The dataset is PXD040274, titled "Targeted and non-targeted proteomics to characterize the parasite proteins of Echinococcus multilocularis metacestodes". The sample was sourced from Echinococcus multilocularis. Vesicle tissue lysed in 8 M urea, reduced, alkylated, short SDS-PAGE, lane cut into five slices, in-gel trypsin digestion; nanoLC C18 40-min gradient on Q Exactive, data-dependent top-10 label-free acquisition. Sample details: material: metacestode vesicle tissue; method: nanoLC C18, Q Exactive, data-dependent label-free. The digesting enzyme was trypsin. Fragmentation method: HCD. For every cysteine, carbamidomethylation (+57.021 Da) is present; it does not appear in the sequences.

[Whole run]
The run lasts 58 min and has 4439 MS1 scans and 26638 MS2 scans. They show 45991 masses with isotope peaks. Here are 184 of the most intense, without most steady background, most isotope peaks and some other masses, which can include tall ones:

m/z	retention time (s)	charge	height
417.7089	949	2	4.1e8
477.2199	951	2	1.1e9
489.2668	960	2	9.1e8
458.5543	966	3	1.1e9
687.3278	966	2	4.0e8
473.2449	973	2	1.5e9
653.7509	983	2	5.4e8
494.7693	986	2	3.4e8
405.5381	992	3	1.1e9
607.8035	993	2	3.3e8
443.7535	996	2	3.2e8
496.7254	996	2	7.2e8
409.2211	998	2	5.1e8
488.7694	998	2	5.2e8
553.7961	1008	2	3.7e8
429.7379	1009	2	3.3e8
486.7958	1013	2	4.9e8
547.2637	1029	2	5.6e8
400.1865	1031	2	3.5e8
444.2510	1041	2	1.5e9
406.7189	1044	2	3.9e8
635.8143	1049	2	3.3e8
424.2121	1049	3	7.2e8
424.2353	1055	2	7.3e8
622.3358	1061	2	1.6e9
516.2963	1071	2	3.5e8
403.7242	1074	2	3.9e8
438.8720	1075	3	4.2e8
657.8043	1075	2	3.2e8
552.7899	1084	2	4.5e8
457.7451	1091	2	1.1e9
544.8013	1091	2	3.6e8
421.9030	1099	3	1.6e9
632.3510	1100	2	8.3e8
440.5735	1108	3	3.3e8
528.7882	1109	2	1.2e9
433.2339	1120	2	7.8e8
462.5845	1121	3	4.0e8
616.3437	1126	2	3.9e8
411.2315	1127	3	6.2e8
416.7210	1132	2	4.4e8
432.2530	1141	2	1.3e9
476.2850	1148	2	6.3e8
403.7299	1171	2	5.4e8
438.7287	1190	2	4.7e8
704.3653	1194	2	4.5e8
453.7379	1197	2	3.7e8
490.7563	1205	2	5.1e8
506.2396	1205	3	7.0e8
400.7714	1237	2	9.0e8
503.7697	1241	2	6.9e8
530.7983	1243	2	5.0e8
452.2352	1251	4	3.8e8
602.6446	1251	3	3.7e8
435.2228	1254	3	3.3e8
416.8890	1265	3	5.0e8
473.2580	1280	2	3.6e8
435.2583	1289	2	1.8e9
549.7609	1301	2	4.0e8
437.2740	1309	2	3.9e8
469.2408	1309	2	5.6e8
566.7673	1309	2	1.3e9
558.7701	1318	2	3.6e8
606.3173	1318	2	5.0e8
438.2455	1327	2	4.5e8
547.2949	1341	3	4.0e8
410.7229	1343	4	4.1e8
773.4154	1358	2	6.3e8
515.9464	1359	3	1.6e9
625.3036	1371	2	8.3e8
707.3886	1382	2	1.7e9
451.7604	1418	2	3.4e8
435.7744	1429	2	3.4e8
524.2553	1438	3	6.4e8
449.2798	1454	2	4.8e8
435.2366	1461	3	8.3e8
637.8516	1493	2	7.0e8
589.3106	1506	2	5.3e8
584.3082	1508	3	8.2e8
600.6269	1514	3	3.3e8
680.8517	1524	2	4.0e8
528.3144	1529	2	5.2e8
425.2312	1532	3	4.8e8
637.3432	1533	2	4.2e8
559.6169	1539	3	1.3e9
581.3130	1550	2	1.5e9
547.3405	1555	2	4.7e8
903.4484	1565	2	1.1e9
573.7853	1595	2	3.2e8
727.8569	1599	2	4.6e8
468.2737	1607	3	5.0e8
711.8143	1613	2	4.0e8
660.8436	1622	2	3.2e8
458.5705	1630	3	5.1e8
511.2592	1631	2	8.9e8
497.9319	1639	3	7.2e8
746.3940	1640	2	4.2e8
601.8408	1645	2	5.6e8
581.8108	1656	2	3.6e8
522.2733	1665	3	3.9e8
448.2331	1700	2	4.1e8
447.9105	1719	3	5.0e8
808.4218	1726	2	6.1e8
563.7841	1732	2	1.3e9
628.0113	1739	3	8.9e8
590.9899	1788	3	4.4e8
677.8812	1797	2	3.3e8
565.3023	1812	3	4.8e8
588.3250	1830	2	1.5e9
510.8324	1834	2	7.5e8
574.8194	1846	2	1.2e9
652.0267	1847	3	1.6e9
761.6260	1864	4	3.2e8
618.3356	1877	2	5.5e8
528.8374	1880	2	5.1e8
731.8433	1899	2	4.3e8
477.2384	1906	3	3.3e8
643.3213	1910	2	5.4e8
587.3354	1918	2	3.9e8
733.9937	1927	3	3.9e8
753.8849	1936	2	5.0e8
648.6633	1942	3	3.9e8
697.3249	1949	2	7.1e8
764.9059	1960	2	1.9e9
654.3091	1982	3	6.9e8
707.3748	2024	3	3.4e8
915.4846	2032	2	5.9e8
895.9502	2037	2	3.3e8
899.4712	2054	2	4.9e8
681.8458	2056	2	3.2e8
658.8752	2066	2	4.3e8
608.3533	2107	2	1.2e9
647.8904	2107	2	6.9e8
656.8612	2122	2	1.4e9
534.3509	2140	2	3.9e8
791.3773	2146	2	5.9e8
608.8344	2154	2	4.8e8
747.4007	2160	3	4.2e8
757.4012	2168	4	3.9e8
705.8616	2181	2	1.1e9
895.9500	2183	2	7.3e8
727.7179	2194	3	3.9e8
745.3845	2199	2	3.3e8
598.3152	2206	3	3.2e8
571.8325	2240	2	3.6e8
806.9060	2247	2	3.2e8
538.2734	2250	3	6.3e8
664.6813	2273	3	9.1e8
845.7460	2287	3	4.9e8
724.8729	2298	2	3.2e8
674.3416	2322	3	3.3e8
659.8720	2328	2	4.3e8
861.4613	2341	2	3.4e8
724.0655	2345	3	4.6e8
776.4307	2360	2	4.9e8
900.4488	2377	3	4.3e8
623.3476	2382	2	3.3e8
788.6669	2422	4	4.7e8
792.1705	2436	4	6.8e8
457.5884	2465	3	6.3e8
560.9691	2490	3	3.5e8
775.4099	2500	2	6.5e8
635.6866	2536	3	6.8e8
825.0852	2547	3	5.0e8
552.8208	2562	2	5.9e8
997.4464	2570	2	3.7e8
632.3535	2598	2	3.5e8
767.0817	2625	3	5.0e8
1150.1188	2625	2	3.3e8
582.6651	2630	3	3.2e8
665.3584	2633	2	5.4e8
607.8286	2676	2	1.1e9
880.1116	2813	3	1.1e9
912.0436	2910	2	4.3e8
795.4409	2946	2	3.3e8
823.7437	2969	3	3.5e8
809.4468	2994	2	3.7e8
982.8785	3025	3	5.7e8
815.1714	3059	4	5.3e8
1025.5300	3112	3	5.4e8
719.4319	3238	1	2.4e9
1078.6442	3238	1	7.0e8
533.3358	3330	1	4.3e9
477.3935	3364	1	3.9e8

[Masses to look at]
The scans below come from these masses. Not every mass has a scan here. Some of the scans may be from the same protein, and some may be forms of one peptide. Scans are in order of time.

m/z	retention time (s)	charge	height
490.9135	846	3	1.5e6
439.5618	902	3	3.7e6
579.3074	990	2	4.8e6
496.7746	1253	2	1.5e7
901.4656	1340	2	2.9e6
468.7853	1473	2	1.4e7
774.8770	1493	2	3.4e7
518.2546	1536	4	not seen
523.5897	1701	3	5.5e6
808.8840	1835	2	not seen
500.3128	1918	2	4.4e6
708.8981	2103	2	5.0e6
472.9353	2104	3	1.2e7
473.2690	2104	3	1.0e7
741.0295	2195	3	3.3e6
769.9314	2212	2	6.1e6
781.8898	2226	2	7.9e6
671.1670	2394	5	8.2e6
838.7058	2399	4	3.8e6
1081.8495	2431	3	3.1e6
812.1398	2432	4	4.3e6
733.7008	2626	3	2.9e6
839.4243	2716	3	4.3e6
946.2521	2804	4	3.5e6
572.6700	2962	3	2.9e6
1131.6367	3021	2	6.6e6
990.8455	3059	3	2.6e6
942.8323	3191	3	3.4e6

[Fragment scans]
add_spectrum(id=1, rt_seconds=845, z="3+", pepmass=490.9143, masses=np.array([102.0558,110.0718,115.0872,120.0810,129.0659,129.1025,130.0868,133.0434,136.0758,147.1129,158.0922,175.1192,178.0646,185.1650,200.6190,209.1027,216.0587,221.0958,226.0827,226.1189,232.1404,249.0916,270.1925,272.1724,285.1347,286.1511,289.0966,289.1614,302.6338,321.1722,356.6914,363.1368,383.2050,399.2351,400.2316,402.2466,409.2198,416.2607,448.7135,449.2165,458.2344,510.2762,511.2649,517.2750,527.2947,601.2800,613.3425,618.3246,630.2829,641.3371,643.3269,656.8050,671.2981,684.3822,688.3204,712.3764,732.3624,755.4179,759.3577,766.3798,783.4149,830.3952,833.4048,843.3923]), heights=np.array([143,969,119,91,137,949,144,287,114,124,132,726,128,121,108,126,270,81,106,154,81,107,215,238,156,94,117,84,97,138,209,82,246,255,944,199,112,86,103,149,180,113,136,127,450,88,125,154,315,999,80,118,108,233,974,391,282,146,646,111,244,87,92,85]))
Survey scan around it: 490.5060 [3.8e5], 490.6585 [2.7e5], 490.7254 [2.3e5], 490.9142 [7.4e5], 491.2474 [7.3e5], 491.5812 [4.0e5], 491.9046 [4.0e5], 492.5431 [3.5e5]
Explained peaks: 641.3371: b_5, 688.3204: y_5, 400.2316: y_3, 175.1192: y_1, 759.3577: y_6, 527.2947: b_4, 712.3764: b_6, 133.0434: imm. C(cam), 399.2351: b_3, 383.2050: y_3-NH3, 783.4149: b_7, 684.3822: a_6, 270.1925: b_2, 356.6914: b_6++, 226.1189: int(QP), 755.4179: a_7, 102.0558: imm. E, 321.1722: b_5++, 511.2649: y_4-NH3, 158.0922: y_1-NH3, 613.3425: a_5, 289.0966: int(CQ), 510.2762: y_4-H2O, 766.3798: b_7-NH3, 200.6190: y_3++, 671.2981: y_5-NH3, 286.1511: y_2-NH3, 830.3952: y_7
Proposed peptide: RLEQNAACQPQR, probability 99%
From: Phosphatidylinositol 4-kinase beta (EmuJ_000348000, A0A068Y002)

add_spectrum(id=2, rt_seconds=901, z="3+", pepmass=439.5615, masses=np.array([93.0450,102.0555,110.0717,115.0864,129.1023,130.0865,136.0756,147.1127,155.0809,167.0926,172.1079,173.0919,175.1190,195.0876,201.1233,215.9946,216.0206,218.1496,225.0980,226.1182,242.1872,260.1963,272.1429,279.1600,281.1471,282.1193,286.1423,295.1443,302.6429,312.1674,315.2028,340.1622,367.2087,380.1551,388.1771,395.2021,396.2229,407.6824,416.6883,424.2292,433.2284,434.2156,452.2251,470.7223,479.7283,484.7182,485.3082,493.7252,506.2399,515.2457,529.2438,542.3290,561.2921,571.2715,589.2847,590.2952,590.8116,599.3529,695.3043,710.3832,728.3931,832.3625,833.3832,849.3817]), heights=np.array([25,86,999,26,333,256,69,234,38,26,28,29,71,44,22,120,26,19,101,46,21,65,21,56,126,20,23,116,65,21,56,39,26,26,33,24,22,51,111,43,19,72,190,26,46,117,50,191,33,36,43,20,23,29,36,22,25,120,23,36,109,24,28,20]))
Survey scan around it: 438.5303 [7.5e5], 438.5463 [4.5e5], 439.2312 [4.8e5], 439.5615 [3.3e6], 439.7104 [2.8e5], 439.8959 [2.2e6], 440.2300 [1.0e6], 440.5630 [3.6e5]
Explained peaks: 110.0717: imm. H, 129.1023: y_1-H2O, 130.0865: y_1-NH3, 147.1127: y_1, 493.7252: b_11++, 452.2251: b_5, 599.3529: y_7, 484.7182: b_11-H2O++, 295.1443: b_6++, 416.6883: b_9++, 728.3931: y_8, 225.0980: b_2, 102.0555: imm. E, 434.2156: b_5-H2O, 260.1963: y_2, 407.6824: b_9-H2O++, 485.3082: y_5, 226.1182: int(PGA), 195.0876: int(GH), 424.2292: y_9-H2O++, 529.2438: b_12++, 155.0809: int(GP), 589.2847: b_6, 710.3832: y_8-H2O, 388.1771: b_8++, 571.2715: b_6-H2O, 367.2087: a_4, 167.0926: int(GH-CO), 395.2021: b_4, 832.3625: b_9, 561.2921: a_6, 286.1423: b_6-H2O++, 242.1872: y_2-H2O, 542.3290: y_6, 282.1193: b_3, 433.2284: y_9++
Proposed peptide: HSGIGHEGGPGALK, probability 99%
From: Succinate-semialdehyde dehydrogenase, mitochondrial (EmuJ_000329900, A0A068XTC5)

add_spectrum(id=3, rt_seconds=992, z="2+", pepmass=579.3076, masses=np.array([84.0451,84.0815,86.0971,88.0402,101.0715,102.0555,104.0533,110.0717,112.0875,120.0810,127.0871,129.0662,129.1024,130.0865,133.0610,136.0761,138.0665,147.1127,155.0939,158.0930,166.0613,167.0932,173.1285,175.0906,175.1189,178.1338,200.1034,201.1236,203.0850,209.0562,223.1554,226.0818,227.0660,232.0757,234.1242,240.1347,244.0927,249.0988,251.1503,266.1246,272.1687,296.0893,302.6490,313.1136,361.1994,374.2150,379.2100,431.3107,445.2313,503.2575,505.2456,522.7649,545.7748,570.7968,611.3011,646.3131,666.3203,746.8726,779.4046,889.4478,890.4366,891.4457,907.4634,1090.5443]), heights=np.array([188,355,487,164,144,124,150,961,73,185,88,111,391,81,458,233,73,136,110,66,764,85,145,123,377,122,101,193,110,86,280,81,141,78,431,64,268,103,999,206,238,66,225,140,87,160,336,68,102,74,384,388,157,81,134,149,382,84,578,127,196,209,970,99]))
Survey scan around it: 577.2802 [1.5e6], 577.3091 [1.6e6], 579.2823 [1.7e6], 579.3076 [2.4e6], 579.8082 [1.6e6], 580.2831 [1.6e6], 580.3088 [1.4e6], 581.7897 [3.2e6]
Explained peaks: 251.1503: b_2, 907.4634: y_7, 110.0717: imm. H, 779.4046: y_6, 86.0971: imm. L/I, 522.7649: y_8++, 666.3203: y_5, 175.1189: y_1, 379.2100: b_3, 223.1554: a_2, 136.0761: imm. Y, 891.4457: y_7-NH3 isotope, 266.1246: int(HQ), 890.4366: y_7-NH3, 84.0451: imm. E-H2O, 374.2150: y_3, 101.0715: imm. Q, 889.4478: y_7-H2O, 102.0555: imm. E, 445.2313: y_7-H2O++, 200.1034: int(QA), 361.1994: b_3-H2O, 570.7968: precursor-NH3++, 503.2575: y_4, 112.0875: imm. R-NH3, 158.0930: y_1-NH3
Proposed peptide: IHQIYEQAR, probability 99%
From: FERM central domain (EmuJ_000056100, A0A087VX22)

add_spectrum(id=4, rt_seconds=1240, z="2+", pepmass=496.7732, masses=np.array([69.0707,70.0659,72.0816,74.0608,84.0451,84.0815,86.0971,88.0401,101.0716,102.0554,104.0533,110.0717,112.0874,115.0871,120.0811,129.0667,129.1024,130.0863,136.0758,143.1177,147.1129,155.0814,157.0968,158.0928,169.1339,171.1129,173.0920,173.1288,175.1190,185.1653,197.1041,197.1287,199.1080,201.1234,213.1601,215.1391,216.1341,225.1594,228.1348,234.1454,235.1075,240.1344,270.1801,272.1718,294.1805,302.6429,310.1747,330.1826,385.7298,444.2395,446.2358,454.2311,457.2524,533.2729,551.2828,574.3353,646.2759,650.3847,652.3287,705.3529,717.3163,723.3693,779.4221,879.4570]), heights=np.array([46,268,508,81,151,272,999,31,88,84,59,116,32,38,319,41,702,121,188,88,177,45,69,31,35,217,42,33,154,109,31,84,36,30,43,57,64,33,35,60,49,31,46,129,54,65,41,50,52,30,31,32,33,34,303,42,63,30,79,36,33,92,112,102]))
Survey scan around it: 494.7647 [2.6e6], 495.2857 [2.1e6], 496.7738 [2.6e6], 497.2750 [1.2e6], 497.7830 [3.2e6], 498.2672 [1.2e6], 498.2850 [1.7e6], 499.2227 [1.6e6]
Explained peaks: 86.0971: imm. L/I, 129.1024: y_1-H2O, 72.0816: imm. V, 551.2828: y_5, 84.0815: imm. K-NH3, 70.0659: imm. P, 171.1129: b_2, 136.0758: imm. Y, 147.1129: y_1, 130.0863: y_1-NH3, 879.4570: y_9, 723.3693: y_7, 143.1177: a_2, 74.0608: imm. T, 652.3287: y_6, 157.0968: int(GV), 270.1801: b_3, 155.0814: int(PG), 173.0920: int(AT), 310.1747: y_2, 199.1080: int(TP), 705.3529: y_7-H2O, 228.1348: int(GVA), 533.2729: y_5-H2O, 454.2311: y_4
Proposed peptide: IGVATPGSYK, probability 99%
From: 1,4-alpha-glucan branching enzyme (EmuJ_000239850, A0A087W1Q2)

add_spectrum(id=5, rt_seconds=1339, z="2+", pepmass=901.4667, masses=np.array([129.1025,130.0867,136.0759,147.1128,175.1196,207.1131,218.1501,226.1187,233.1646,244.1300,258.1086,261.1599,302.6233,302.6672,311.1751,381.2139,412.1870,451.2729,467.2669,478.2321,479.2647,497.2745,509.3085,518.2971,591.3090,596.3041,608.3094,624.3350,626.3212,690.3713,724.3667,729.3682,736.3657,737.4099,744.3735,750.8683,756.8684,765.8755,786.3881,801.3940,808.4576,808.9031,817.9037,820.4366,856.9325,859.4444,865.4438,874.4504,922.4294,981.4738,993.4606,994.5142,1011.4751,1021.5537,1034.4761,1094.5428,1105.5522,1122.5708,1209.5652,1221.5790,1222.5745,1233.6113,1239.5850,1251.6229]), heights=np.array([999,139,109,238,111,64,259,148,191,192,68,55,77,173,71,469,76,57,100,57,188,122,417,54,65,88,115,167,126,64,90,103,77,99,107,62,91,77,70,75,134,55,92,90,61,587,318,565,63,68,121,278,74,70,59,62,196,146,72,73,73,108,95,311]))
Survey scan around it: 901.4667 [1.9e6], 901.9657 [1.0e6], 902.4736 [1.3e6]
Explained peaks: none made
Proposed peptide: unassigned

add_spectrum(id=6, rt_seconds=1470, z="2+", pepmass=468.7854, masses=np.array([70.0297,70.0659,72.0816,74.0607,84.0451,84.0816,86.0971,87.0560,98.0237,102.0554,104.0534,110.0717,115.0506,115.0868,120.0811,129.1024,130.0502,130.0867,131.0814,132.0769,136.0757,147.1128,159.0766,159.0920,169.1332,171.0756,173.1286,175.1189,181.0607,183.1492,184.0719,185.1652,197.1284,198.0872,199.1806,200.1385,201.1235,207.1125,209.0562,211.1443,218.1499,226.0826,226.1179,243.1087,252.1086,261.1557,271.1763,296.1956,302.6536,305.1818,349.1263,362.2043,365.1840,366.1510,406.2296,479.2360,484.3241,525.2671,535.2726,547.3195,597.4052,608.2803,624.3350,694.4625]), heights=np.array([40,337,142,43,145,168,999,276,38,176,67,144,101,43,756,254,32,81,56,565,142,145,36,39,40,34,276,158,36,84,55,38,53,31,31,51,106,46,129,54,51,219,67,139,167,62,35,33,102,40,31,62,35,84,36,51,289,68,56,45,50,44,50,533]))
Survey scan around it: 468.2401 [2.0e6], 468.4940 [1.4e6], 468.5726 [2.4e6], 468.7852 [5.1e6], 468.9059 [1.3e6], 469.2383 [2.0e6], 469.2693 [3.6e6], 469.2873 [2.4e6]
Explained peaks: 86.0971: imm. L/I, 694.4625: y_6, 70.0659: imm. P, 484.3241: y_4, 87.0560: a_1, 226.0826: b_2-NH3, 175.1189: y_1, 84.0451: imm. Q-NH3, 72.0816: imm. V, 243.1087: b_2, 597.4052: y_5, 271.1763: y_2-NH3
Proposed peptide: NQPLPVIR, probability 99%
From: FERM central domain (EmuJ_000056100, A0A087VX22)

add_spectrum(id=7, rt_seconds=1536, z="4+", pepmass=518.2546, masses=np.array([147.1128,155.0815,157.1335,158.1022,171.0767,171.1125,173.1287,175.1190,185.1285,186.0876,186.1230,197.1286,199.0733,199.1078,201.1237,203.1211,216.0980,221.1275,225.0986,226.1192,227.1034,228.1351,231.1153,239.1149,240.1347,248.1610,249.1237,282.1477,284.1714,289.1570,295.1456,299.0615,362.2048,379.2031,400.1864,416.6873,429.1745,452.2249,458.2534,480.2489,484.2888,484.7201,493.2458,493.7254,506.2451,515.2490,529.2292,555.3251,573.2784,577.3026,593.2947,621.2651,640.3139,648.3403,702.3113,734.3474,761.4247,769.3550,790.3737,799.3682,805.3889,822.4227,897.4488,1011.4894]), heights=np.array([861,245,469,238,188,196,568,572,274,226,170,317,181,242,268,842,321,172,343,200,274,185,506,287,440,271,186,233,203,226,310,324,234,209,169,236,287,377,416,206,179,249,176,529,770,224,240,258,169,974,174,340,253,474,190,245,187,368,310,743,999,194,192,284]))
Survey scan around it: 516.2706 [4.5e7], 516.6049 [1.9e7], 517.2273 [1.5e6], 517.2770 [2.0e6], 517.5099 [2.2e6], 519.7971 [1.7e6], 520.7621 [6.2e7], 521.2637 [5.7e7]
Explained peaks: 147.1128: y_1, 493.7254: b_11++, 452.2249: b_5, 769.3550: y_6, 225.0986: b_2, 295.1456: b_6++, 248.1610: y_2, 640.3139: y_5, 484.7201: b_11-H2O++, 416.6873: b_9++, 362.2048: y_3, 226.1192: int(PGA), 897.4488: y_7, 228.1351: int(GIG), 493.2458: y_4
Proposed peptide: HSGIGHEGGPGALKEFMNTK at M+3, probability 90%
From: Succinate-semialdehyde dehydrogenase, mitochondrial (EmuJ_000329900, A0A068XTC5)

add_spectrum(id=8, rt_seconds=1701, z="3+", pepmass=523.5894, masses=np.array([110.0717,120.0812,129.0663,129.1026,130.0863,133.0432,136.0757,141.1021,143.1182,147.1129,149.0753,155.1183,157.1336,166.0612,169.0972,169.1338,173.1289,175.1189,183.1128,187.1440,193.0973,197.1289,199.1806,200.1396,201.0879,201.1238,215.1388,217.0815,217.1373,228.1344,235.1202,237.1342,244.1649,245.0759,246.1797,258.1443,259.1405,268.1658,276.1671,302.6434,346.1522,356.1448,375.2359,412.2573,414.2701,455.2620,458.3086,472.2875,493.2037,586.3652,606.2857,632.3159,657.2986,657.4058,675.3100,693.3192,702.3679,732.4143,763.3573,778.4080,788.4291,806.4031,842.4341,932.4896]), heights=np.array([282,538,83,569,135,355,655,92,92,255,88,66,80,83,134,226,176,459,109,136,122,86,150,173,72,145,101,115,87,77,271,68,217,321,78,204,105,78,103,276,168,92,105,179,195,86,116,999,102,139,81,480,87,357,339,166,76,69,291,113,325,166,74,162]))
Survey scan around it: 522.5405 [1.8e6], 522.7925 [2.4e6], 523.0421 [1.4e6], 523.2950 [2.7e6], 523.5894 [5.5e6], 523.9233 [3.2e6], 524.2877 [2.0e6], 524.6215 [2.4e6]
Explained peaks: 472.2875: y_4, 632.3159: y_5, 175.1189: y_1, 133.0432: imm. C(cam), 675.3100: b_6-H2O, 763.3573: y_6, 110.0717: imm. H, 235.1202: b_2, 346.1522: b_3-H2O, 806.4031: b_7, 693.3192: b_6, 778.4080: a_7, 375.2359: y_3, 259.1405: y_2-NH3, 276.1671: y_2, 493.2037: b_4, 356.1448: int(PEE), 455.2620: y_4-NH3, 606.2857: b_5, 228.1344: y_4-NH3++
Proposed peptide: HPEELSLMCPVTR, probability 99%
From: FERM central domain (EmuJ_000056100, A0A087VX22)

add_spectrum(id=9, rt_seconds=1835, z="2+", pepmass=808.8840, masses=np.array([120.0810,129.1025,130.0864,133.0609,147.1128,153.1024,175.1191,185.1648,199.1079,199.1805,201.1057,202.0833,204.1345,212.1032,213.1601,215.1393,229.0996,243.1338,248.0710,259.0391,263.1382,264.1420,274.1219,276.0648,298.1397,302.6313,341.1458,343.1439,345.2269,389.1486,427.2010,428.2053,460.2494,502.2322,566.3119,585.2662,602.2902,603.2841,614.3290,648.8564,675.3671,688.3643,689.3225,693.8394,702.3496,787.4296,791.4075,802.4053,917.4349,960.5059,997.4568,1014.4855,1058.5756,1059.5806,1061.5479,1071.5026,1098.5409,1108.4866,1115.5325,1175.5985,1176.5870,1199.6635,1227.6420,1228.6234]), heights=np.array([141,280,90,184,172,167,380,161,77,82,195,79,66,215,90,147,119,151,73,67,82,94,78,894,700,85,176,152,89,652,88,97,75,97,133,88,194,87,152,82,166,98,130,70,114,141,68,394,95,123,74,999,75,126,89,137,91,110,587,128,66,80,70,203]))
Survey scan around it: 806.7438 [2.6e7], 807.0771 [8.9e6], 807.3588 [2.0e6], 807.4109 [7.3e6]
Explained peaks: 1014.4855: y_9, 276.0648: b_2, 389.1486: b_3, 1115.5325: y_10, 802.4053: y_7, 175.1191: y_1, 1228.6234: y_11, 602.2902: y_5, 341.1458: int(PEN), 215.1393: int(IT), 689.3225: y_6, 502.2322: b_4, 917.4349: y_8, 585.2662: b_5-H2O, 603.2841: b_5, 202.0833: int(NS), 274.1219: int(CL), 199.1079: int(TP), 248.0710: a_2
Proposed peptide: DCLITPDLSPENSR, probability 99%
From: FERM central domain (EmuJ_000056100, A0A087VX22)

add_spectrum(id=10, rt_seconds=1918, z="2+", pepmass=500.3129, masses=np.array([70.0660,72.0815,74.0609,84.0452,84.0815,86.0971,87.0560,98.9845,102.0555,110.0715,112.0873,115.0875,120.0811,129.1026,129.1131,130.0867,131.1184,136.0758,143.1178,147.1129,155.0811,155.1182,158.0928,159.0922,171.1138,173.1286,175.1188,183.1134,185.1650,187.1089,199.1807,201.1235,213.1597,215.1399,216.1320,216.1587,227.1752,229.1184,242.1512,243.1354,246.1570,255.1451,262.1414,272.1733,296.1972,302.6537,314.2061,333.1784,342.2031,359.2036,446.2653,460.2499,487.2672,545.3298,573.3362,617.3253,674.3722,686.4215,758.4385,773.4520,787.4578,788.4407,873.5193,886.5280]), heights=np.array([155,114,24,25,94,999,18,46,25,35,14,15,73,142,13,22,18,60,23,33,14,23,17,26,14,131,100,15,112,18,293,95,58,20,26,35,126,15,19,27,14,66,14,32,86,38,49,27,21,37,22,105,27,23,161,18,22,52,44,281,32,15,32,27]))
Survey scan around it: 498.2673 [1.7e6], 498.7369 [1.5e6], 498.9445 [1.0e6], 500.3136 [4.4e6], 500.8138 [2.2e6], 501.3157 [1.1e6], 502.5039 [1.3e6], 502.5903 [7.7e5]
Explained peaks: 86.0971: imm. L/I, 199.1807: a_2, 773.4520: y_7, 573.3362: y_5, 70.0660: imm. P, 173.1286: int(LS-CO), 227.1752: b_2, 460.2499: y_4, 175.1188: y_1, 201.1235: int(LS), 296.1972: b_3-H2O, 255.1451: y_2-NH3, 686.4215: y_6, 314.2061: b_3, 359.2036: y_3, 272.1733: y_2, 886.5280: y_8, 74.0609: imm. T, 215.1399: int(LT), 158.0928: y_1-NH3, 183.1134: int(LS-H2O), 112.0873: imm. R-NH3, 129.1131: imm. R
Proposed peptide: LLSILTSPR, probability 99%
From: Succinate-semialdehyde dehydrogenase, mitochondrial (EmuJ_000329900, A0A068XTC5)
Likely also present: IVIEVLADK, charge 2, m/z 500.31; its peaks: 147.1129: y_1, 213.1597: b_2, 262.1414: y_2, 333.1784: y_3, 545.3298: y_5, 674.3722: y_6, 787.4578: y_7

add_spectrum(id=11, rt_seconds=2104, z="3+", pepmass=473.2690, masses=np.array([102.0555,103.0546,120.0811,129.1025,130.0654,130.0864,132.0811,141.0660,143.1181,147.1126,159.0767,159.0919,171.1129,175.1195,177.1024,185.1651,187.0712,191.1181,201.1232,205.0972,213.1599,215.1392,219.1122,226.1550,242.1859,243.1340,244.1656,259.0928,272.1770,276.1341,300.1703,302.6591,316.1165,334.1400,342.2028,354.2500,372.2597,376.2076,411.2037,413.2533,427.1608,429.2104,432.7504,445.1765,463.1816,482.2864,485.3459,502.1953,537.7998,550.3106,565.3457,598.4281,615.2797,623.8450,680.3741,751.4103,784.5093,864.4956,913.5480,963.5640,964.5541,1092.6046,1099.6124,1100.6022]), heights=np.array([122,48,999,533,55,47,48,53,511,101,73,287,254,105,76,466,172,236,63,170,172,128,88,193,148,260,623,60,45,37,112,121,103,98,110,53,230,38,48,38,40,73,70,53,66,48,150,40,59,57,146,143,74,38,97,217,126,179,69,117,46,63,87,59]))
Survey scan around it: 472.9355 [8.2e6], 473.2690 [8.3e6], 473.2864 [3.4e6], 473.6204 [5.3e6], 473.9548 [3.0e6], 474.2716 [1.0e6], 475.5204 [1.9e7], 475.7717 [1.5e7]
Explained peaks: 120.0811: imm. F, 244.1656: y_2, 129.1025: y_1-H2O, 143.1181: a_2, 159.0919: imm. W, 171.1129: b_2, 191.1181: int(AF-CO), 372.2597: y_3, 226.1550: y_2-H2O, 187.0712: int(GE), 205.0972: int(FG), 485.3459: y_4, 242.1859: int(LK), 598.4281: y_5, 784.5093: y_6, 102.0555: imm. E, 300.1703: b_3-H2O, 316.1165: int(GEE), 147.1126: y_1, 334.1400: int(FGE), 219.1122: int(AF), 1099.6124: y_9, 177.1024: int(FG-CO), 615.2797: b_6-H2O, 159.0767: int(GE-CO), 429.2104: int(EWL), 913.5480: y_7, 463.1816: int(FGEE), 259.0928: int(EE), 550.3106: y_9++, 354.2500: y_3-H2O, 411.2037: int(EWL-H2O), 130.0864: y_1-NH3, 502.1953: int(GEEW), 413.2533: int(WLL), 623.8450: y_10++, 276.1341: int(AFG)
Proposed peptide: VAFGEEWLLKPK at M+1, probability 99%
From: FERM central domain (EmuJ_000056100, A0A087VX22)

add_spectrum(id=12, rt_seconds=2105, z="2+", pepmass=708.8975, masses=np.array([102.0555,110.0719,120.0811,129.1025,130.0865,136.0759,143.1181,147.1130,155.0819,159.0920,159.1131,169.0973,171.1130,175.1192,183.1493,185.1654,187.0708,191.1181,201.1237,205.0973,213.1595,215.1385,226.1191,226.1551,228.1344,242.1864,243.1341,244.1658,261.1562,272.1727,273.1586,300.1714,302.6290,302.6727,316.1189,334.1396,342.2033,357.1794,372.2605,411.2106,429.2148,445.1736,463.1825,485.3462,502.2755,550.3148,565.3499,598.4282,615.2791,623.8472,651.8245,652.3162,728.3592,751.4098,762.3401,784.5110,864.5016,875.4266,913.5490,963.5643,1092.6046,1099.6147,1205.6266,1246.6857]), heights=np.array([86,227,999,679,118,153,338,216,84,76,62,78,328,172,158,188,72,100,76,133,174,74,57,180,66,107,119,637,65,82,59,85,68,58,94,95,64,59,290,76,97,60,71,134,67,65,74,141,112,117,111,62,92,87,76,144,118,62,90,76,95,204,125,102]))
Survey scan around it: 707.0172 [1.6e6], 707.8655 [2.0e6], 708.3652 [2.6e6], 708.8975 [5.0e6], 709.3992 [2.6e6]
Explained peaks: 120.0811: imm. F, 129.1025: y_1-H2O, 244.1658: y_2, 143.1181: a_2, 171.1130: b_2, 372.2605: y_3, 147.1130: y_1, 1099.6147: y_9, 226.1551: y_2-H2O, 784.5110: y_6, 598.4282: y_5, 485.3462: y_4, 205.0973: int(FG), 130.0865: y_1-NH3, 623.8472: y_10++, 615.2791: b_6-H2O, 242.1864: int(LK), 1246.6857: y_10, 429.2148: int(EWL), 334.1396: int(FGE), 913.5490: y_7, 102.0555: imm. E, 300.1714: b_3-H2O, 159.0920: imm. W, 187.0708: int(GE), 463.1825: int(FGEE), 550.3148: y_9++, 445.1736: int(EEW)
Proposed peptide: VAFGEEWLLKPK, probability 99%
From: FERM central domain (EmuJ_000056100, A0A087VX22)
Likely also present: IVIEVLADKYVR, charge 2, m/z 709.42; its peaks: 175.1192: y_1, 213.1595: b_2, 565.3499: y_4, 751.4098: y_6, 963.5643: y_8, 1092.6046: y_9

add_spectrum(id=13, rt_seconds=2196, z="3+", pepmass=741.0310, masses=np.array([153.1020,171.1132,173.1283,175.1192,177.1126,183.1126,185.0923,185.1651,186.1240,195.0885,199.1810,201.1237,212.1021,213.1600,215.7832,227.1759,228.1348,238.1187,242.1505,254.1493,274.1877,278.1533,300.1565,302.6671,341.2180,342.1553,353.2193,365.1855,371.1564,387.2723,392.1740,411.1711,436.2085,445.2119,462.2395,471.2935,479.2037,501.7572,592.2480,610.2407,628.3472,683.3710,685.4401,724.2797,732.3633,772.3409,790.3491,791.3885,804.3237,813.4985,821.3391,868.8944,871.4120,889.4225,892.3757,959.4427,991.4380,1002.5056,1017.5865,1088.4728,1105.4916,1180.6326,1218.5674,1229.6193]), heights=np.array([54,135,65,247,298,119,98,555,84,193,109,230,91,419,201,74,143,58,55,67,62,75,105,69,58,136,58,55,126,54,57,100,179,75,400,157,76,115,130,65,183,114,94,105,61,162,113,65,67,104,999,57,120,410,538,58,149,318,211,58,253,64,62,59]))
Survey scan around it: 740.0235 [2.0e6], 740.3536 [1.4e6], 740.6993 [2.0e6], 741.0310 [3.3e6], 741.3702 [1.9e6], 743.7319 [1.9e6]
Explained peaks: 821.3391: y_7, 185.1651: int(VL-CO), 892.3757: y_8, 213.1600: int(VL), 889.4225: b_8, 1002.5056: b_9, 1105.4916: y_10, 175.1192: y_1, 201.1237: int(TV), 195.0885: b_2, 436.2085: b_8-H2O++, 772.3409: b_7-H2O, 991.4380: y_9, 228.1348: int(IN), 342.1553: b_3, 171.1132: int(VA), 592.2480: b_5, 871.4120: b_8-H2O, 183.1126: int(TV-H2O), 501.7572: b_9++, 790.3491: b_7, 199.1810: int(LI-CO), 724.2797: y_6, 411.1711: y_7++, 185.0923: int(SP), 212.1021: int(PN), 479.2037: y_4, 445.2119: b_8++, 227.1759: int(LI), 804.3237: y_7-NH3, 173.1283: int(TV-CO), 610.2407: y_5, 1218.5674: y_11, 1229.6193: b_11, 1088.4728: y_10-NH3, 341.2180: int(LIN), 392.1740: y_3
Proposed peptide: GHFYSPTVLINVAPNMSCGR at M+1, probability 99%
From: Succinate-semialdehyde dehydrogenase, mitochondrial (EmuJ_000329900, A0A068XTC5)

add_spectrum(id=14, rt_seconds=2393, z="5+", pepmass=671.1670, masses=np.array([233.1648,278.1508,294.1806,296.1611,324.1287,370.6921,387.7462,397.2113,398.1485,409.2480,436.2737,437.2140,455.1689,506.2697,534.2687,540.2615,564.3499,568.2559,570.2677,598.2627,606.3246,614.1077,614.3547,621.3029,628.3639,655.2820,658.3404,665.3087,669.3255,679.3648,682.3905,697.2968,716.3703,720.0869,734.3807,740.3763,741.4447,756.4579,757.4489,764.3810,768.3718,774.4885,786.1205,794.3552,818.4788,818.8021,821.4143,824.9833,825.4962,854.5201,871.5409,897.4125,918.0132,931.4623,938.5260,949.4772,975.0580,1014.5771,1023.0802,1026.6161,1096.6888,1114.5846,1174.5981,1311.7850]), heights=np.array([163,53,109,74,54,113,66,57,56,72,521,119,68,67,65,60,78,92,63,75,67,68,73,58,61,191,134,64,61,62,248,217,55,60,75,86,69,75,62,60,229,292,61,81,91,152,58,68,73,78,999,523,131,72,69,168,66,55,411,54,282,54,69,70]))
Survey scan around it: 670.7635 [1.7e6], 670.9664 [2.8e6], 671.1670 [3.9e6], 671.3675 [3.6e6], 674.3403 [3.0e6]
Explained peaks: 871.5409: y_7, 897.4125: b_8, 436.2737: y_7++, 1023.0802: y_18++, 774.4885: y_6, 1096.6888: y_9, 682.3905: y_18+++, 768.3718: b_7, 655.2820: b_6, 918.0132: y_16++, 437.2140: int(EHGI), 818.4788: y_22+++, 740.3763: a_7, 564.3499: y_4, 854.5201: y_7-NH3, 756.4579: y_13++, 598.2627: b_5, 296.1611: int(PPT), 409.2480: int(PPTL), 1311.7850: y_11, 824.9833: y_14++, 455.1689: int(MEHG), 387.7462: y_6++, 534.2687: int(PLGEH), 570.2677: a_5, 786.1205: y_21+++, 720.0869: y_19+++, 621.3029: int(PLGEHS), 397.2113: int(GIEP), 398.1485: int(MEH), 1014.5771: y_18-NH3++, 324.1287: int(EHG), 278.1508: int(PPT-H2O)
Proposed peptide: SLMEHGIEPPTLPLGEHSISQPKPPILYLR at M+2, probability 99%
From: FERM central domain (EmuJ_000056100, A0A087VX22)

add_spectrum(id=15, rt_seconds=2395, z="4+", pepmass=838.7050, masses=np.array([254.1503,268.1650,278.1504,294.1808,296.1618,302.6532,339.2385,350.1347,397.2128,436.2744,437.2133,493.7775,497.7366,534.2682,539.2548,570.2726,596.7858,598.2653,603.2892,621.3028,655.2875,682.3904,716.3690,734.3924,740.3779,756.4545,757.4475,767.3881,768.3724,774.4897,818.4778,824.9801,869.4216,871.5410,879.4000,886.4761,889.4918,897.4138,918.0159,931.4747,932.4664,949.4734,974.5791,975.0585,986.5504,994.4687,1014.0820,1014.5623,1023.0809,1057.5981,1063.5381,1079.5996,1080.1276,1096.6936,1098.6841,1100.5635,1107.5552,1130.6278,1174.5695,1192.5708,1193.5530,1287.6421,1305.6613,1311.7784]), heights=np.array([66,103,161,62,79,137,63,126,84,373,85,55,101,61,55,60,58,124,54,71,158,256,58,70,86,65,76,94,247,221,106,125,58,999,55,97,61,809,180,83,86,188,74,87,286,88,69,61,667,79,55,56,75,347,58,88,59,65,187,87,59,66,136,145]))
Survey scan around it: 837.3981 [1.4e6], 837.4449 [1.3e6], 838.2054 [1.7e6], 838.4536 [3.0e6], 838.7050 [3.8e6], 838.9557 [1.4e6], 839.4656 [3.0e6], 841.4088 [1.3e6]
Explained peaks: 871.5410: y_7, 897.4138: b_8, 1023.0809: y_18++, 436.2744: y_7++, 1096.6936: y_9, 682.3904: y_18+++, 768.3724: b_7, 774.4897: y_6, 1174.5695: b_11-H2O, 918.0159: y_16++, 278.1504: int(PPT-H2O), 655.2875: b_6, 1311.7784: y_11, 1305.6613: b_12, 824.9801: y_14++, 598.2653: b_5, 818.4778: y_22+++, 268.1650: int(PLG), 497.7366: b_9++, 994.4687: b_9, 1192.5708: b_11, 740.3779: a_7, 437.2133: int(EHGI), 296.1618: int(PPT), 621.3028: int(PLGEHS), 1014.0820: y_18-H2O++, 1287.6421: b_12-H2O, 756.4545: y_13++, 1014.5623: y_18-NH3++, 534.2682: int(PLGEH), 570.2726: a_5, 596.7858: b_11++, 869.4216: a_8, 1063.5381: b_20++, 879.4000: b_8-H2O
Proposed peptide: SLMEHGIEPPTLPLGEHSISQPKPPILYLR at M+2, probability 99%
From: FERM central domain (EmuJ_000056100, A0A087VX22)

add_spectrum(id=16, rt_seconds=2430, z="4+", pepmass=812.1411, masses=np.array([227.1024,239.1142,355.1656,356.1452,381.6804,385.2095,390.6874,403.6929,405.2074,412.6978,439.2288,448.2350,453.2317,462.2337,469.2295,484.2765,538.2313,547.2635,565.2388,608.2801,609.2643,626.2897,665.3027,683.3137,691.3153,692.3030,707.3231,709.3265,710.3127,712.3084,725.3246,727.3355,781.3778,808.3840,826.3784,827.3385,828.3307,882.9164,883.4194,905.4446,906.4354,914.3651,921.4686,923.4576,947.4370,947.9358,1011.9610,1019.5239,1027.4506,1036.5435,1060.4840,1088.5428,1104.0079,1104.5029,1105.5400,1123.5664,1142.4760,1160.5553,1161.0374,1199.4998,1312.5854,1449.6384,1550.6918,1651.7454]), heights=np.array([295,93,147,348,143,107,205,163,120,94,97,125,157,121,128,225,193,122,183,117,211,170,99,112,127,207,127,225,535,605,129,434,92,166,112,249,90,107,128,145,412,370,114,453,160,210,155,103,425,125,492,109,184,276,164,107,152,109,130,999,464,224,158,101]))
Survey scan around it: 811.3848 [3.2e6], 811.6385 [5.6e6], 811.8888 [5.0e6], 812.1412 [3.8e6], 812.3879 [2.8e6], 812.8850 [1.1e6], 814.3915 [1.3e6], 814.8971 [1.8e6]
Explained peaks: 1199.4998: y_10, 712.3084: y_5, 710.3127: b_7-NH3, 1060.4840: y_18++, 1312.5854: y_11, 923.4576: b_9, 727.3355: b_7, 1027.4506: y_8, 906.4354: b_9-NH3, 914.3651: y_7, 356.1452: int(PEE), 227.1024: int(PE), 1104.5029: y_19++ isotope, 827.3385: y_6, 709.3265: b_7-H2O, 1449.6384: y_12, 609.2643: b_6-NH3, 947.9358: y_16++ isotope, 538.2313: b_5-NH3, 1104.0079: y_19++, 565.2388: y_4, 626.2897: b_6, 403.6929: b_8-H2O++, 947.4370: y_16++, 1550.6918: y_13, 453.2317: b_9-H2O++, 1011.9610: y_17++, 1142.4760: y_9, 355.1656: b_7-H2O++, 905.4446: b_9-H2O, 725.3246: y_12++, 469.2295: int(PEEL), 883.4194: y_15++ isotope, 707.3231: y_18+++, 1036.5435: b_10, 462.2337: b_9++, 405.2074: y_3, 608.2801: b_6-H2O, 826.3784: y_14++, 1160.5553: y_20++, 882.9164: y_15++, 1123.5664: b_11, 1019.5239: b_10-NH3, 1651.7454: y_14, 412.6978: b_8++, 239.1142: int(TH)
Proposed peptide: QSTTHATPVLSPEELTTHLGDLSDFCTER at M+3, probability 99%
From: FERM central domain (EmuJ_000056100, A0A087VX22)

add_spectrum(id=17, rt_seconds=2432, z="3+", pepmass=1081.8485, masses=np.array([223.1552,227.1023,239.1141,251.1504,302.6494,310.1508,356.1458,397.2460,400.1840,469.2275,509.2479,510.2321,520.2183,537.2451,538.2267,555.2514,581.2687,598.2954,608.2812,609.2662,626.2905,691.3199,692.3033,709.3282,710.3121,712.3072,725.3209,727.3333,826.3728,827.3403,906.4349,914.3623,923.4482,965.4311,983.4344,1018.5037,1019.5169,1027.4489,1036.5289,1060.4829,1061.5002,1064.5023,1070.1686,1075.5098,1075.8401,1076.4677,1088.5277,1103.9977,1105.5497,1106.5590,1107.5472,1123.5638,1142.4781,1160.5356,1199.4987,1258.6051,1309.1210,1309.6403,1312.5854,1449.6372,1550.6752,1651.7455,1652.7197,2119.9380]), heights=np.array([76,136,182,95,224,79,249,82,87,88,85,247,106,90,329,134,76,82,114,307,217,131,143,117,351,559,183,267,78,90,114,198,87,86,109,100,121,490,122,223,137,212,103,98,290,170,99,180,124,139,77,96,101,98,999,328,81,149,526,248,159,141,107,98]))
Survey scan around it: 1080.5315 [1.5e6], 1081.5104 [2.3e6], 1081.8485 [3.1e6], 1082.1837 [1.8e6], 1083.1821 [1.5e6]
Explained peaks: 1199.4987: y_10, 712.3072: y_5, 1312.5854: y_11, 1027.4489: y_8, 710.3121: b_7-NH3, 538.2267: b_5-NH3, 1258.6051: y_22++, 609.2662: b_6-NH3, 1075.8401: precursor-NH3+++, 727.3333: b_7, 356.1458: int(PEE), 1449.6372: y_12, 1060.4829: y_18++, 626.2905: b_6, 914.3623: y_7, 725.3209: y_12++, 239.1141: int(TH), 1103.9977: y_19++, 1550.6752: y_13, 1651.7455: y_14, 1106.5590: b_11-NH3, 227.1023: int(PE), 555.2514: b_5, 1105.5497: b_11-H2O, 1036.5289: b_10, 1019.5169: b_10-NH3, 709.3282: b_7-H2O, 608.2812: b_6-H2O, 906.4349: b_9-NH3, 1142.4781: y_9, 1160.5356: y_20++, 2119.9380: y_18, 1075.5098: precursor-H2O+++, 1123.5638: b_11, 251.1504: int(HL), 537.2451: b_5-H2O, 827.3403: y_6, 469.2275: int(PEEL), 400.1840: b_4-H2O, 923.4482: b_9, 598.2954: a_6, 397.2460: int(PVLS), 1309.1210: y_23++, 310.1508: int(THA), 826.3728: y_14++, 223.1552: int(HL-CO)
Proposed peptide: QSTTHATPVLSPEELTTHLGDLSDFCTER at M+1, probability 99%
From: FERM central domain (EmuJ_000056100, A0A087VX22)

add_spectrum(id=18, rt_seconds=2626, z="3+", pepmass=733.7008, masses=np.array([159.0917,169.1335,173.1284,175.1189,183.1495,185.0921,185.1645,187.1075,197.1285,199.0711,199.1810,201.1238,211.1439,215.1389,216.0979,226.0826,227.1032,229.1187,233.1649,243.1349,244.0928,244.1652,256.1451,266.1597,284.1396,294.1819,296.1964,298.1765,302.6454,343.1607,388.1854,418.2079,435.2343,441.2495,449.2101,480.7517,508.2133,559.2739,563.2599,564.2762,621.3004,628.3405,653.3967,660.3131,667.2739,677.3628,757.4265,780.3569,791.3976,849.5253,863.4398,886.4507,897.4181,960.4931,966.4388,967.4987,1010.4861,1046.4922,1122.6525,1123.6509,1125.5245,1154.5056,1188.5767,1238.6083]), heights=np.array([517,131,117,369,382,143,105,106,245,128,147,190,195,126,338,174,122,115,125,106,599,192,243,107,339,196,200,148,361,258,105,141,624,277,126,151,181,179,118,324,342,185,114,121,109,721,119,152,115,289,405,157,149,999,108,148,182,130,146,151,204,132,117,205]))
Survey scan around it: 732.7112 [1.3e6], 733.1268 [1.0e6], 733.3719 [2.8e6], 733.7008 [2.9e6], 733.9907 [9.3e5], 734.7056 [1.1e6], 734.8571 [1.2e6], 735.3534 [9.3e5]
Explained peaks: 960.4931: y_7, 677.3628: y_5, 435.2343: y_3, 159.0917: imm. W, 863.4398: y_6, 183.1495: a_2, 175.1189: y_1, 621.3004: b_6, 284.1396: int(PW), 564.2762: y_4, 256.1451: int(PW-CO), 1238.6083: b_11, 211.1439: b_2, 201.1238: int(LD-CO), 1010.4861: b_9, 508.2133: int(PSGEH), 480.7517: y_7++, 298.1765: b_3, 185.0921: int(PS), 418.2079: y_3-NH3, 215.1389: int(EL-CO), 227.1032: int(EP), 229.1187: int(LD), 243.1349: int(EL)
Proposed peptide: IPSGEHLFELDPWLEPYR at M+1, probability 95%
From: 1,4-alpha-glucan branching enzyme (EmuJ_000239850, A0A087W1Q2)

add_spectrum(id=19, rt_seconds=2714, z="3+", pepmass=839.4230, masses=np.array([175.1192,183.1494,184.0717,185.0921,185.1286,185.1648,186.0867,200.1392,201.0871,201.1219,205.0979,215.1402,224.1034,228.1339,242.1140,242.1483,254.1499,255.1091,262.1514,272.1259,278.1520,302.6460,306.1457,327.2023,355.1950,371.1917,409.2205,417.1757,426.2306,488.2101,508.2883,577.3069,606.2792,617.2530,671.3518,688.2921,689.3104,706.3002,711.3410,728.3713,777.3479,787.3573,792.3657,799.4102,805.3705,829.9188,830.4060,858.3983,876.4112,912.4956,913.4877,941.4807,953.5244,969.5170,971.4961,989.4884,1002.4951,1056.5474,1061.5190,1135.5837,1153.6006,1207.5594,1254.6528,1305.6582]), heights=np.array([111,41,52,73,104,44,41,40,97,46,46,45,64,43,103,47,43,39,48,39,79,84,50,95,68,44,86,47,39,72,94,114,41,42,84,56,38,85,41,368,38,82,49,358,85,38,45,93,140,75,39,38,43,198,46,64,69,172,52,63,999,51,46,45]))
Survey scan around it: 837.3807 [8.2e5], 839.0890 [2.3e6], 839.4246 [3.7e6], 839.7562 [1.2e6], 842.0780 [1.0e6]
Explained peaks: 1153.6006: y_11, 728.3713: y_6, 799.4102: y_7, 969.5170: y_9, 1056.5474: y_10, 876.4112: b_9, 577.3069: y_11++, 175.1192: y_1, 185.1286: int(AL), 242.1140: int(PSG), 201.0871: int(EA), 508.2883: y_4, 858.3983: b_9-H2O, 409.2205: y_3, 706.3002: b_7, 805.3705: b_8, 671.3518: y_5, 787.3573: b_8-H2O, 278.1520: a_3, 912.4956: y_8, 185.0921: int(PS), 488.2101: b_5-H2O, 355.1950: int(PSGL), 224.1034: int(PSG-H2O), 989.4884: b_10, 1135.5837: y_11-H2O, 688.2921: b_7-H2O, 306.1457: b_3, 262.1514: y_2, 417.1757: b_4-H2O, 242.1483: int(AVA), 205.0979: b_2, 1254.6528: y_12, 371.1917: int(AEAV), 617.2530: b_6-H2O, 711.3410: y_6-NH3, 186.0867: int(AN), 272.1259: int(AEA)
Proposed peptide: FGTEAEAVALANSTPSGLAGYVFSR at M+1, probability 98%
From: Succinate-semialdehyde dehydrogenase, mitochondrial (EmuJ_000329900, A0A068XTC5)

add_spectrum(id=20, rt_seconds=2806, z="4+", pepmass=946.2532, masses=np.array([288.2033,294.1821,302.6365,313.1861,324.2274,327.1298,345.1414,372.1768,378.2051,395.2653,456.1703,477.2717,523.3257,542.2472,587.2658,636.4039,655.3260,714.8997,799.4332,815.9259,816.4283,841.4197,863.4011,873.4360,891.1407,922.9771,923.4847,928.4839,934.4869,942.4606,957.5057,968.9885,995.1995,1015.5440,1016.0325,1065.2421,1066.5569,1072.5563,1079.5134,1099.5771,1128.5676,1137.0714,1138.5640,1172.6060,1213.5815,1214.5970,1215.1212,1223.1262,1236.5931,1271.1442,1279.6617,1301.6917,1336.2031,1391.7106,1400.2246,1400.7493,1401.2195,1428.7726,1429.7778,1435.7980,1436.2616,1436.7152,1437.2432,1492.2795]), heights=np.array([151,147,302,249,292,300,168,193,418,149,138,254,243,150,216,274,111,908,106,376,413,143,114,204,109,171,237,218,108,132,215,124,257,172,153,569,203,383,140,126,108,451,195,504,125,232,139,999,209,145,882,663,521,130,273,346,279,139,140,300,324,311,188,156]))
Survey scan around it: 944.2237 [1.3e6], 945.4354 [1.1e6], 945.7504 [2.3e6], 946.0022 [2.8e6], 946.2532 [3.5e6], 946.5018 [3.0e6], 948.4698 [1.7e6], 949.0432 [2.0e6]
Explained peaks: 1223.1262: y_23++, 714.8997: y_13++, 1279.6617: y_24++, 1065.2421: y_30+++, 1336.2031: y_25++, 1172.6060: y_22++, 1137.0714: y_21++, 816.4283: y_15++ isotope, 1072.5563: y_20++, 815.9259: y_15++, 327.1298: int(ENT-H2O), 324.2274: int(PLL), 636.4039: int(PLLAQL), 1400.2246: y_26++, 995.1995: y_28+++, 313.1861: int(LAQ), 523.3257: int(PLLAQ), 923.4847: y_17++ isotope, 1214.5970: y_23-NH3++, 587.2658: b_5, 957.5057: y_27+++, 873.4360: y_16++, 1066.5569: b_20-H2O++, 372.1768: b_3, 1015.5440: y_19++, 922.9771: y_17++, 345.1414: int(ENT), 1492.2795: y_28++, 288.2033: y_2, 395.2653: int(PLLA), 1271.1442: y_24-NH3++, 1429.7778: y_13 isotope, 1428.7726: y_13, 1391.7106: y_26-NH3++, 891.1407: y_25+++, 1128.5676: y_21-NH3++
Proposed peptide: LEENTPLLAQLITAENGKVDSDARGEISSAIQQLR at M+2, probability 98%
From: Succinate-semialdehyde dehydrogenase, mitochondrial (EmuJ_000329900, A0A068XTC5)

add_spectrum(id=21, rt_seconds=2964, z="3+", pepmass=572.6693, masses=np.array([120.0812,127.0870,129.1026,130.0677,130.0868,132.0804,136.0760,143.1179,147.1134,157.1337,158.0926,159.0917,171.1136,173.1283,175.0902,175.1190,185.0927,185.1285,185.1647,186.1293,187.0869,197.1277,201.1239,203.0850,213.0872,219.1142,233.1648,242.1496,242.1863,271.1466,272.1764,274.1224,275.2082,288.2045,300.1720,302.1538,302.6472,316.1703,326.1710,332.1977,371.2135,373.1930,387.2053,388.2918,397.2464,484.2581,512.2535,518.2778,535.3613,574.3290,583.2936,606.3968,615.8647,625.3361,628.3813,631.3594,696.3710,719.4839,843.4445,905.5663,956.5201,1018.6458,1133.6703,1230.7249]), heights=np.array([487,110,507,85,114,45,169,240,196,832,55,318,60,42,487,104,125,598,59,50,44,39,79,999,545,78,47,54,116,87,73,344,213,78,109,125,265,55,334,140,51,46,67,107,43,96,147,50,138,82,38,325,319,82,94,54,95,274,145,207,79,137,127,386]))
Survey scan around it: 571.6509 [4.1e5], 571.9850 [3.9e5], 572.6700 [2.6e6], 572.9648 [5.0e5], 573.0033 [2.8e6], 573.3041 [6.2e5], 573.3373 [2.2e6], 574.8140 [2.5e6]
Explained peaks: 203.0850: int(AM), 157.1337: a_2, 185.1285: b_2, 213.0872: int(PD), 129.1026: y_1-H2O, 175.0902: int(AM-CO), 120.0812: imm. F, 1230.7249: y_10, 274.1224: int(AMA), 326.1710: int(PDL), 606.3968: y_5, 615.8647: y_10++, 159.0917: imm. W, 719.4839: y_6, 143.1179: int(AV-CO), 275.2082: y_2, 905.5663: y_7, 147.1134: y_1, 512.2535: int(PDLW), 332.1977: int(IAF), 535.3613: y_4, 1018.6458: y_8, 1133.6703: y_9, 302.1538: int(MAV), 185.0927: int(PD-CO), 242.1863: int(LK), 130.0868: y_1-NH3, 300.1720: int(LW), 388.2918: y_3, 696.3710: int(PDLWIA), 625.3361: int(PDLWI), 219.1142: int(AF), 272.1764: int(LW-CO), 387.2053: b_4, 171.1136: int(AV), 316.1703: b_3, 518.2778: int(WIAF), 373.1930: int(AMAV), 197.1277: int(VP)
Proposed peptide: LAMAVPDLWIAFLKK, probability 99%
From: 1,4-alpha-glucan branching enzyme (EmuJ_000239850, A0A087W1Q2)

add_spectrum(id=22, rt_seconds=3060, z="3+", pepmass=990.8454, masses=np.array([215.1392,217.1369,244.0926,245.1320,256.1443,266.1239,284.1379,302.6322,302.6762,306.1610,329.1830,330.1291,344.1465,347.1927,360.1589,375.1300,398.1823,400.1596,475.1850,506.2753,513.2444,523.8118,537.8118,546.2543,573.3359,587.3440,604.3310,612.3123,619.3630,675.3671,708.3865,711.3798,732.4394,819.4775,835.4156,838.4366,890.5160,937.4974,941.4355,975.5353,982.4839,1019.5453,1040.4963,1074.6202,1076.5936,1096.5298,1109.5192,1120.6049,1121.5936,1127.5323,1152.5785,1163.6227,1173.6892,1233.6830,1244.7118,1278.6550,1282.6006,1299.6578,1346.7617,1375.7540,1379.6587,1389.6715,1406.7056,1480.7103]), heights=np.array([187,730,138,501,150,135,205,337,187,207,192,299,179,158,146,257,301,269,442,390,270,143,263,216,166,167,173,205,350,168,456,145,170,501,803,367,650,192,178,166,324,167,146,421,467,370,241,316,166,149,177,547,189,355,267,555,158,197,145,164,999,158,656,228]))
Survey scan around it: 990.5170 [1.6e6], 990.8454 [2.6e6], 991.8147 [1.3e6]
Explained peaks: 1379.6587: y_11, 835.4156: y_7, 217.1369: a_2, 1163.6227: b_21-H2O++, 245.1320: b_2, 708.3865: b_6, 1074.6202: b_10, 1096.5298: y_9, 982.4839: y_8, 398.1823: int(PWN), 1244.7118: b_12, 537.8118: b_10++, 1480.7103: y_12, 1173.6892: b_11, 587.3440: b_11++, 975.5353: b_9, 1375.7540: b_13, 1282.6006: y_10
Proposed peptide: LMVVHQPIGVVAMITPWNFPLSMMTR at M+2, probability 90%
From: Succinate-semialdehyde dehydrogenase, mitochondrial (EmuJ_000329900, A0A068XTC5)

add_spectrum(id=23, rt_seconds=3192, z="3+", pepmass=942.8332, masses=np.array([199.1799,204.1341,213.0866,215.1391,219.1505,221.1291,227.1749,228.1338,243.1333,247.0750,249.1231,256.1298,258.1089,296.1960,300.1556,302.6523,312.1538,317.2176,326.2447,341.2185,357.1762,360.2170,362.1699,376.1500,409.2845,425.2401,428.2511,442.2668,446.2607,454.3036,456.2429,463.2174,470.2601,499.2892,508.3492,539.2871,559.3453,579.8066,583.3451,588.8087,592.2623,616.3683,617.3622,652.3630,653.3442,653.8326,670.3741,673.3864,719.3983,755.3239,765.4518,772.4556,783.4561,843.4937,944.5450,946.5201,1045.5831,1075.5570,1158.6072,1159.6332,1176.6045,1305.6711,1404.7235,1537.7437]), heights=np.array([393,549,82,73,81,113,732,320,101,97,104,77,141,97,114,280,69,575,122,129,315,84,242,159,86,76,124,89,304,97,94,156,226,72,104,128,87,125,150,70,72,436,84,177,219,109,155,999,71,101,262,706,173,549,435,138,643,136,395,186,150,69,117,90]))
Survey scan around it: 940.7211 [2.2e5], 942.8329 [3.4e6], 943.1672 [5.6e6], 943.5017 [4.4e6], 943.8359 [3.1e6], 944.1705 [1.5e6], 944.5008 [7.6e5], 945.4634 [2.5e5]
Explained peaks: 673.3864: y_7, 227.1749: b_2, 772.4556: y_8, 1045.5831: y_11, 317.2176: y_3, 204.1341: y_2, 843.4937: y_9, 616.3683: y_6, 944.5450: y_10, 1158.6072: b_10-H2O, 199.1799: a_2, 228.1338: int(VQ), 357.1762: int(VQE), 446.2607: y_4, 765.4518: b_7-H2O, 362.1699: int(FVD), 470.2601: int(LVQE), 653.3442: b_6-NH3, 652.3630: b_6-H2O, 783.4561: b_7, 463.2174: int(TFVD), 670.3741: b_6, 583.3451: b_5, 1176.6045: b_10, 258.1089: int(QE), 946.5201: b_8, 1075.5570: b_9, 341.2185: int(LVQ), 428.2511: y_4-H2O, 326.2447: b_3, 1404.7235: y_14, 300.1556: int(GLE), 221.1291: int(TF-CO), 249.1231: int(TF), 243.1333: int(LE), 454.3036: b_4, 247.0750: int(DM), 559.3453: y_5, 215.1391: int(LT), 1305.6711: b_11-H2O
Proposed peptide: ILVQESIYETFVDMLTTAVGGLELGK, probability 99%
From: Succinate-semialdehyde dehydrogenase, mitochondrial (EmuJ_000329900, A0A068XTC5)

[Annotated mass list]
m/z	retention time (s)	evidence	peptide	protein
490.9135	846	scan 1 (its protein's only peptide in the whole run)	RLEQNAACQPQR	Phosphatidylinositol 4-kinase beta (A0A068Y002) (rests on one peptide)
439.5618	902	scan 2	HSGIGHEGGPGALK	Succinate-semialdehyde dehydrogenase, mitochondrial (A0A068XTC5)
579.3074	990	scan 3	IHQIYEQAR	FERM central domain (A0A087VX22)
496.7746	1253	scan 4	IGVATPGSYK	1,4-alpha-glucan branching enzyme (A0A087W1Q2)
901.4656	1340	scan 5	not assigned	-
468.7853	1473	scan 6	NQPLPVIR	FERM central domain (A0A087VX22)
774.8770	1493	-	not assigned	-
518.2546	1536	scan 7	HSGIGHEGGPGALKEFMNTK at M+3	Succinate-semialdehyde dehydrogenase, mitochondrial (A0A068XTC5)
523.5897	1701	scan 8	HPEELSLMCPVTR	FERM central domain (A0A087VX22)
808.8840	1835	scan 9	DCLITPDLSPENSR	FERM central domain (A0A087VX22)
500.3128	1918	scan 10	LLSILTSPR	Succinate-semialdehyde dehydrogenase, mitochondrial (A0A068XTC5)
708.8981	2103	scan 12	VAFGEEWLLKPK	FERM central domain (A0A087VX22)
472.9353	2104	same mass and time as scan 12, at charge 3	VAFGEEWLLKPK	FERM central domain (A0A087VX22)
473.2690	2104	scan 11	VAFGEEWLLKPK at M+1	FERM central domain (A0A087VX22)
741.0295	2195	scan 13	GHFYSPTVLINVAPNMSCGR at M+1	Succinate-semialdehyde dehydrogenase, mitochondrial (A0A068XTC5)
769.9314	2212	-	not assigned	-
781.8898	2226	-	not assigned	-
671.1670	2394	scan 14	SLMEHGIEPPTLPLGEHSISQPKPPILYLR at M+2	FERM central domain (A0A087VX22)
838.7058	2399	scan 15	SLMEHGIEPPTLPLGEHSISQPKPPILYLR at M+2	FERM central domain (A0A087VX22)
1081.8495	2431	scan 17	QSTTHATPVLSPEELTTHLGDLSDFCTER at M+1	FERM central domain (A0A087VX22)
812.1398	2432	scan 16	QSTTHATPVLSPEELTTHLGDLSDFCTER at M+3	FERM central domain (A0A087VX22)
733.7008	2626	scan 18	IPSGEHLFELDPWLEPYR at M+1	1,4-alpha-glucan branching enzyme (A0A087W1Q2)
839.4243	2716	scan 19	FGTEAEAVALANSTPSGLAGYVFSR at M+1	Succinate-semialdehyde dehydrogenase, mitochondrial (A0A068XTC5)
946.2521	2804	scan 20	LEENTPLLAQLITAENGKVDSDARGEISSAIQQLR at M+2	Succinate-semialdehyde dehydrogenase, mitochondrial (A0A068XTC5)
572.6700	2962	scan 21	LAMAVPDLWIAFLKK	1,4-alpha-glucan branching enzyme (A0A087W1Q2)
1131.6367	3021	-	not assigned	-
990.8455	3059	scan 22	LMVVHQPIGVVAMITPWNFPLSMMTR at M+2	Succinate-semialdehyde dehydrogenase, mitochondrial (A0A068XTC5)
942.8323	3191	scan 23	ILVQESIYETFVDMLTTAVGGLELGK	Succinate-semialdehyde dehydrogenase, mitochondrial (A0A068XTC5)

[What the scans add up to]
- Scans 2, 7, 10, 13, 19, 20, 22 and 23: 8 peptides of Succinate-semialdehyde dehydrogenase, mitochondrial (EmuJ_000329900, A0A068XTC5). These scans cover residues 101-135, 159-184, 225-233, 318-343, 384-403, 416-440 and 476-495 of its 503 residues.
- Scans 3, 6, 8, 9, 11, 12, 14, 15, 16 and 17: 7 peptides of FERM central domain (EmuJ_000056100, A0A087VX22). These scans cover residues 199-211, 217-224, 306-317, 335-364, 382-390, 601-614 and 690-718 of its 890 residues.
- Scans 4, 18 and 21: 3 peptides of 1,4-alpha-glucan branching enzyme (EmuJ_000239850, A0A087W1Q2). These scans cover residues 13-30, 423-437 and 626-635 of its 686 residues.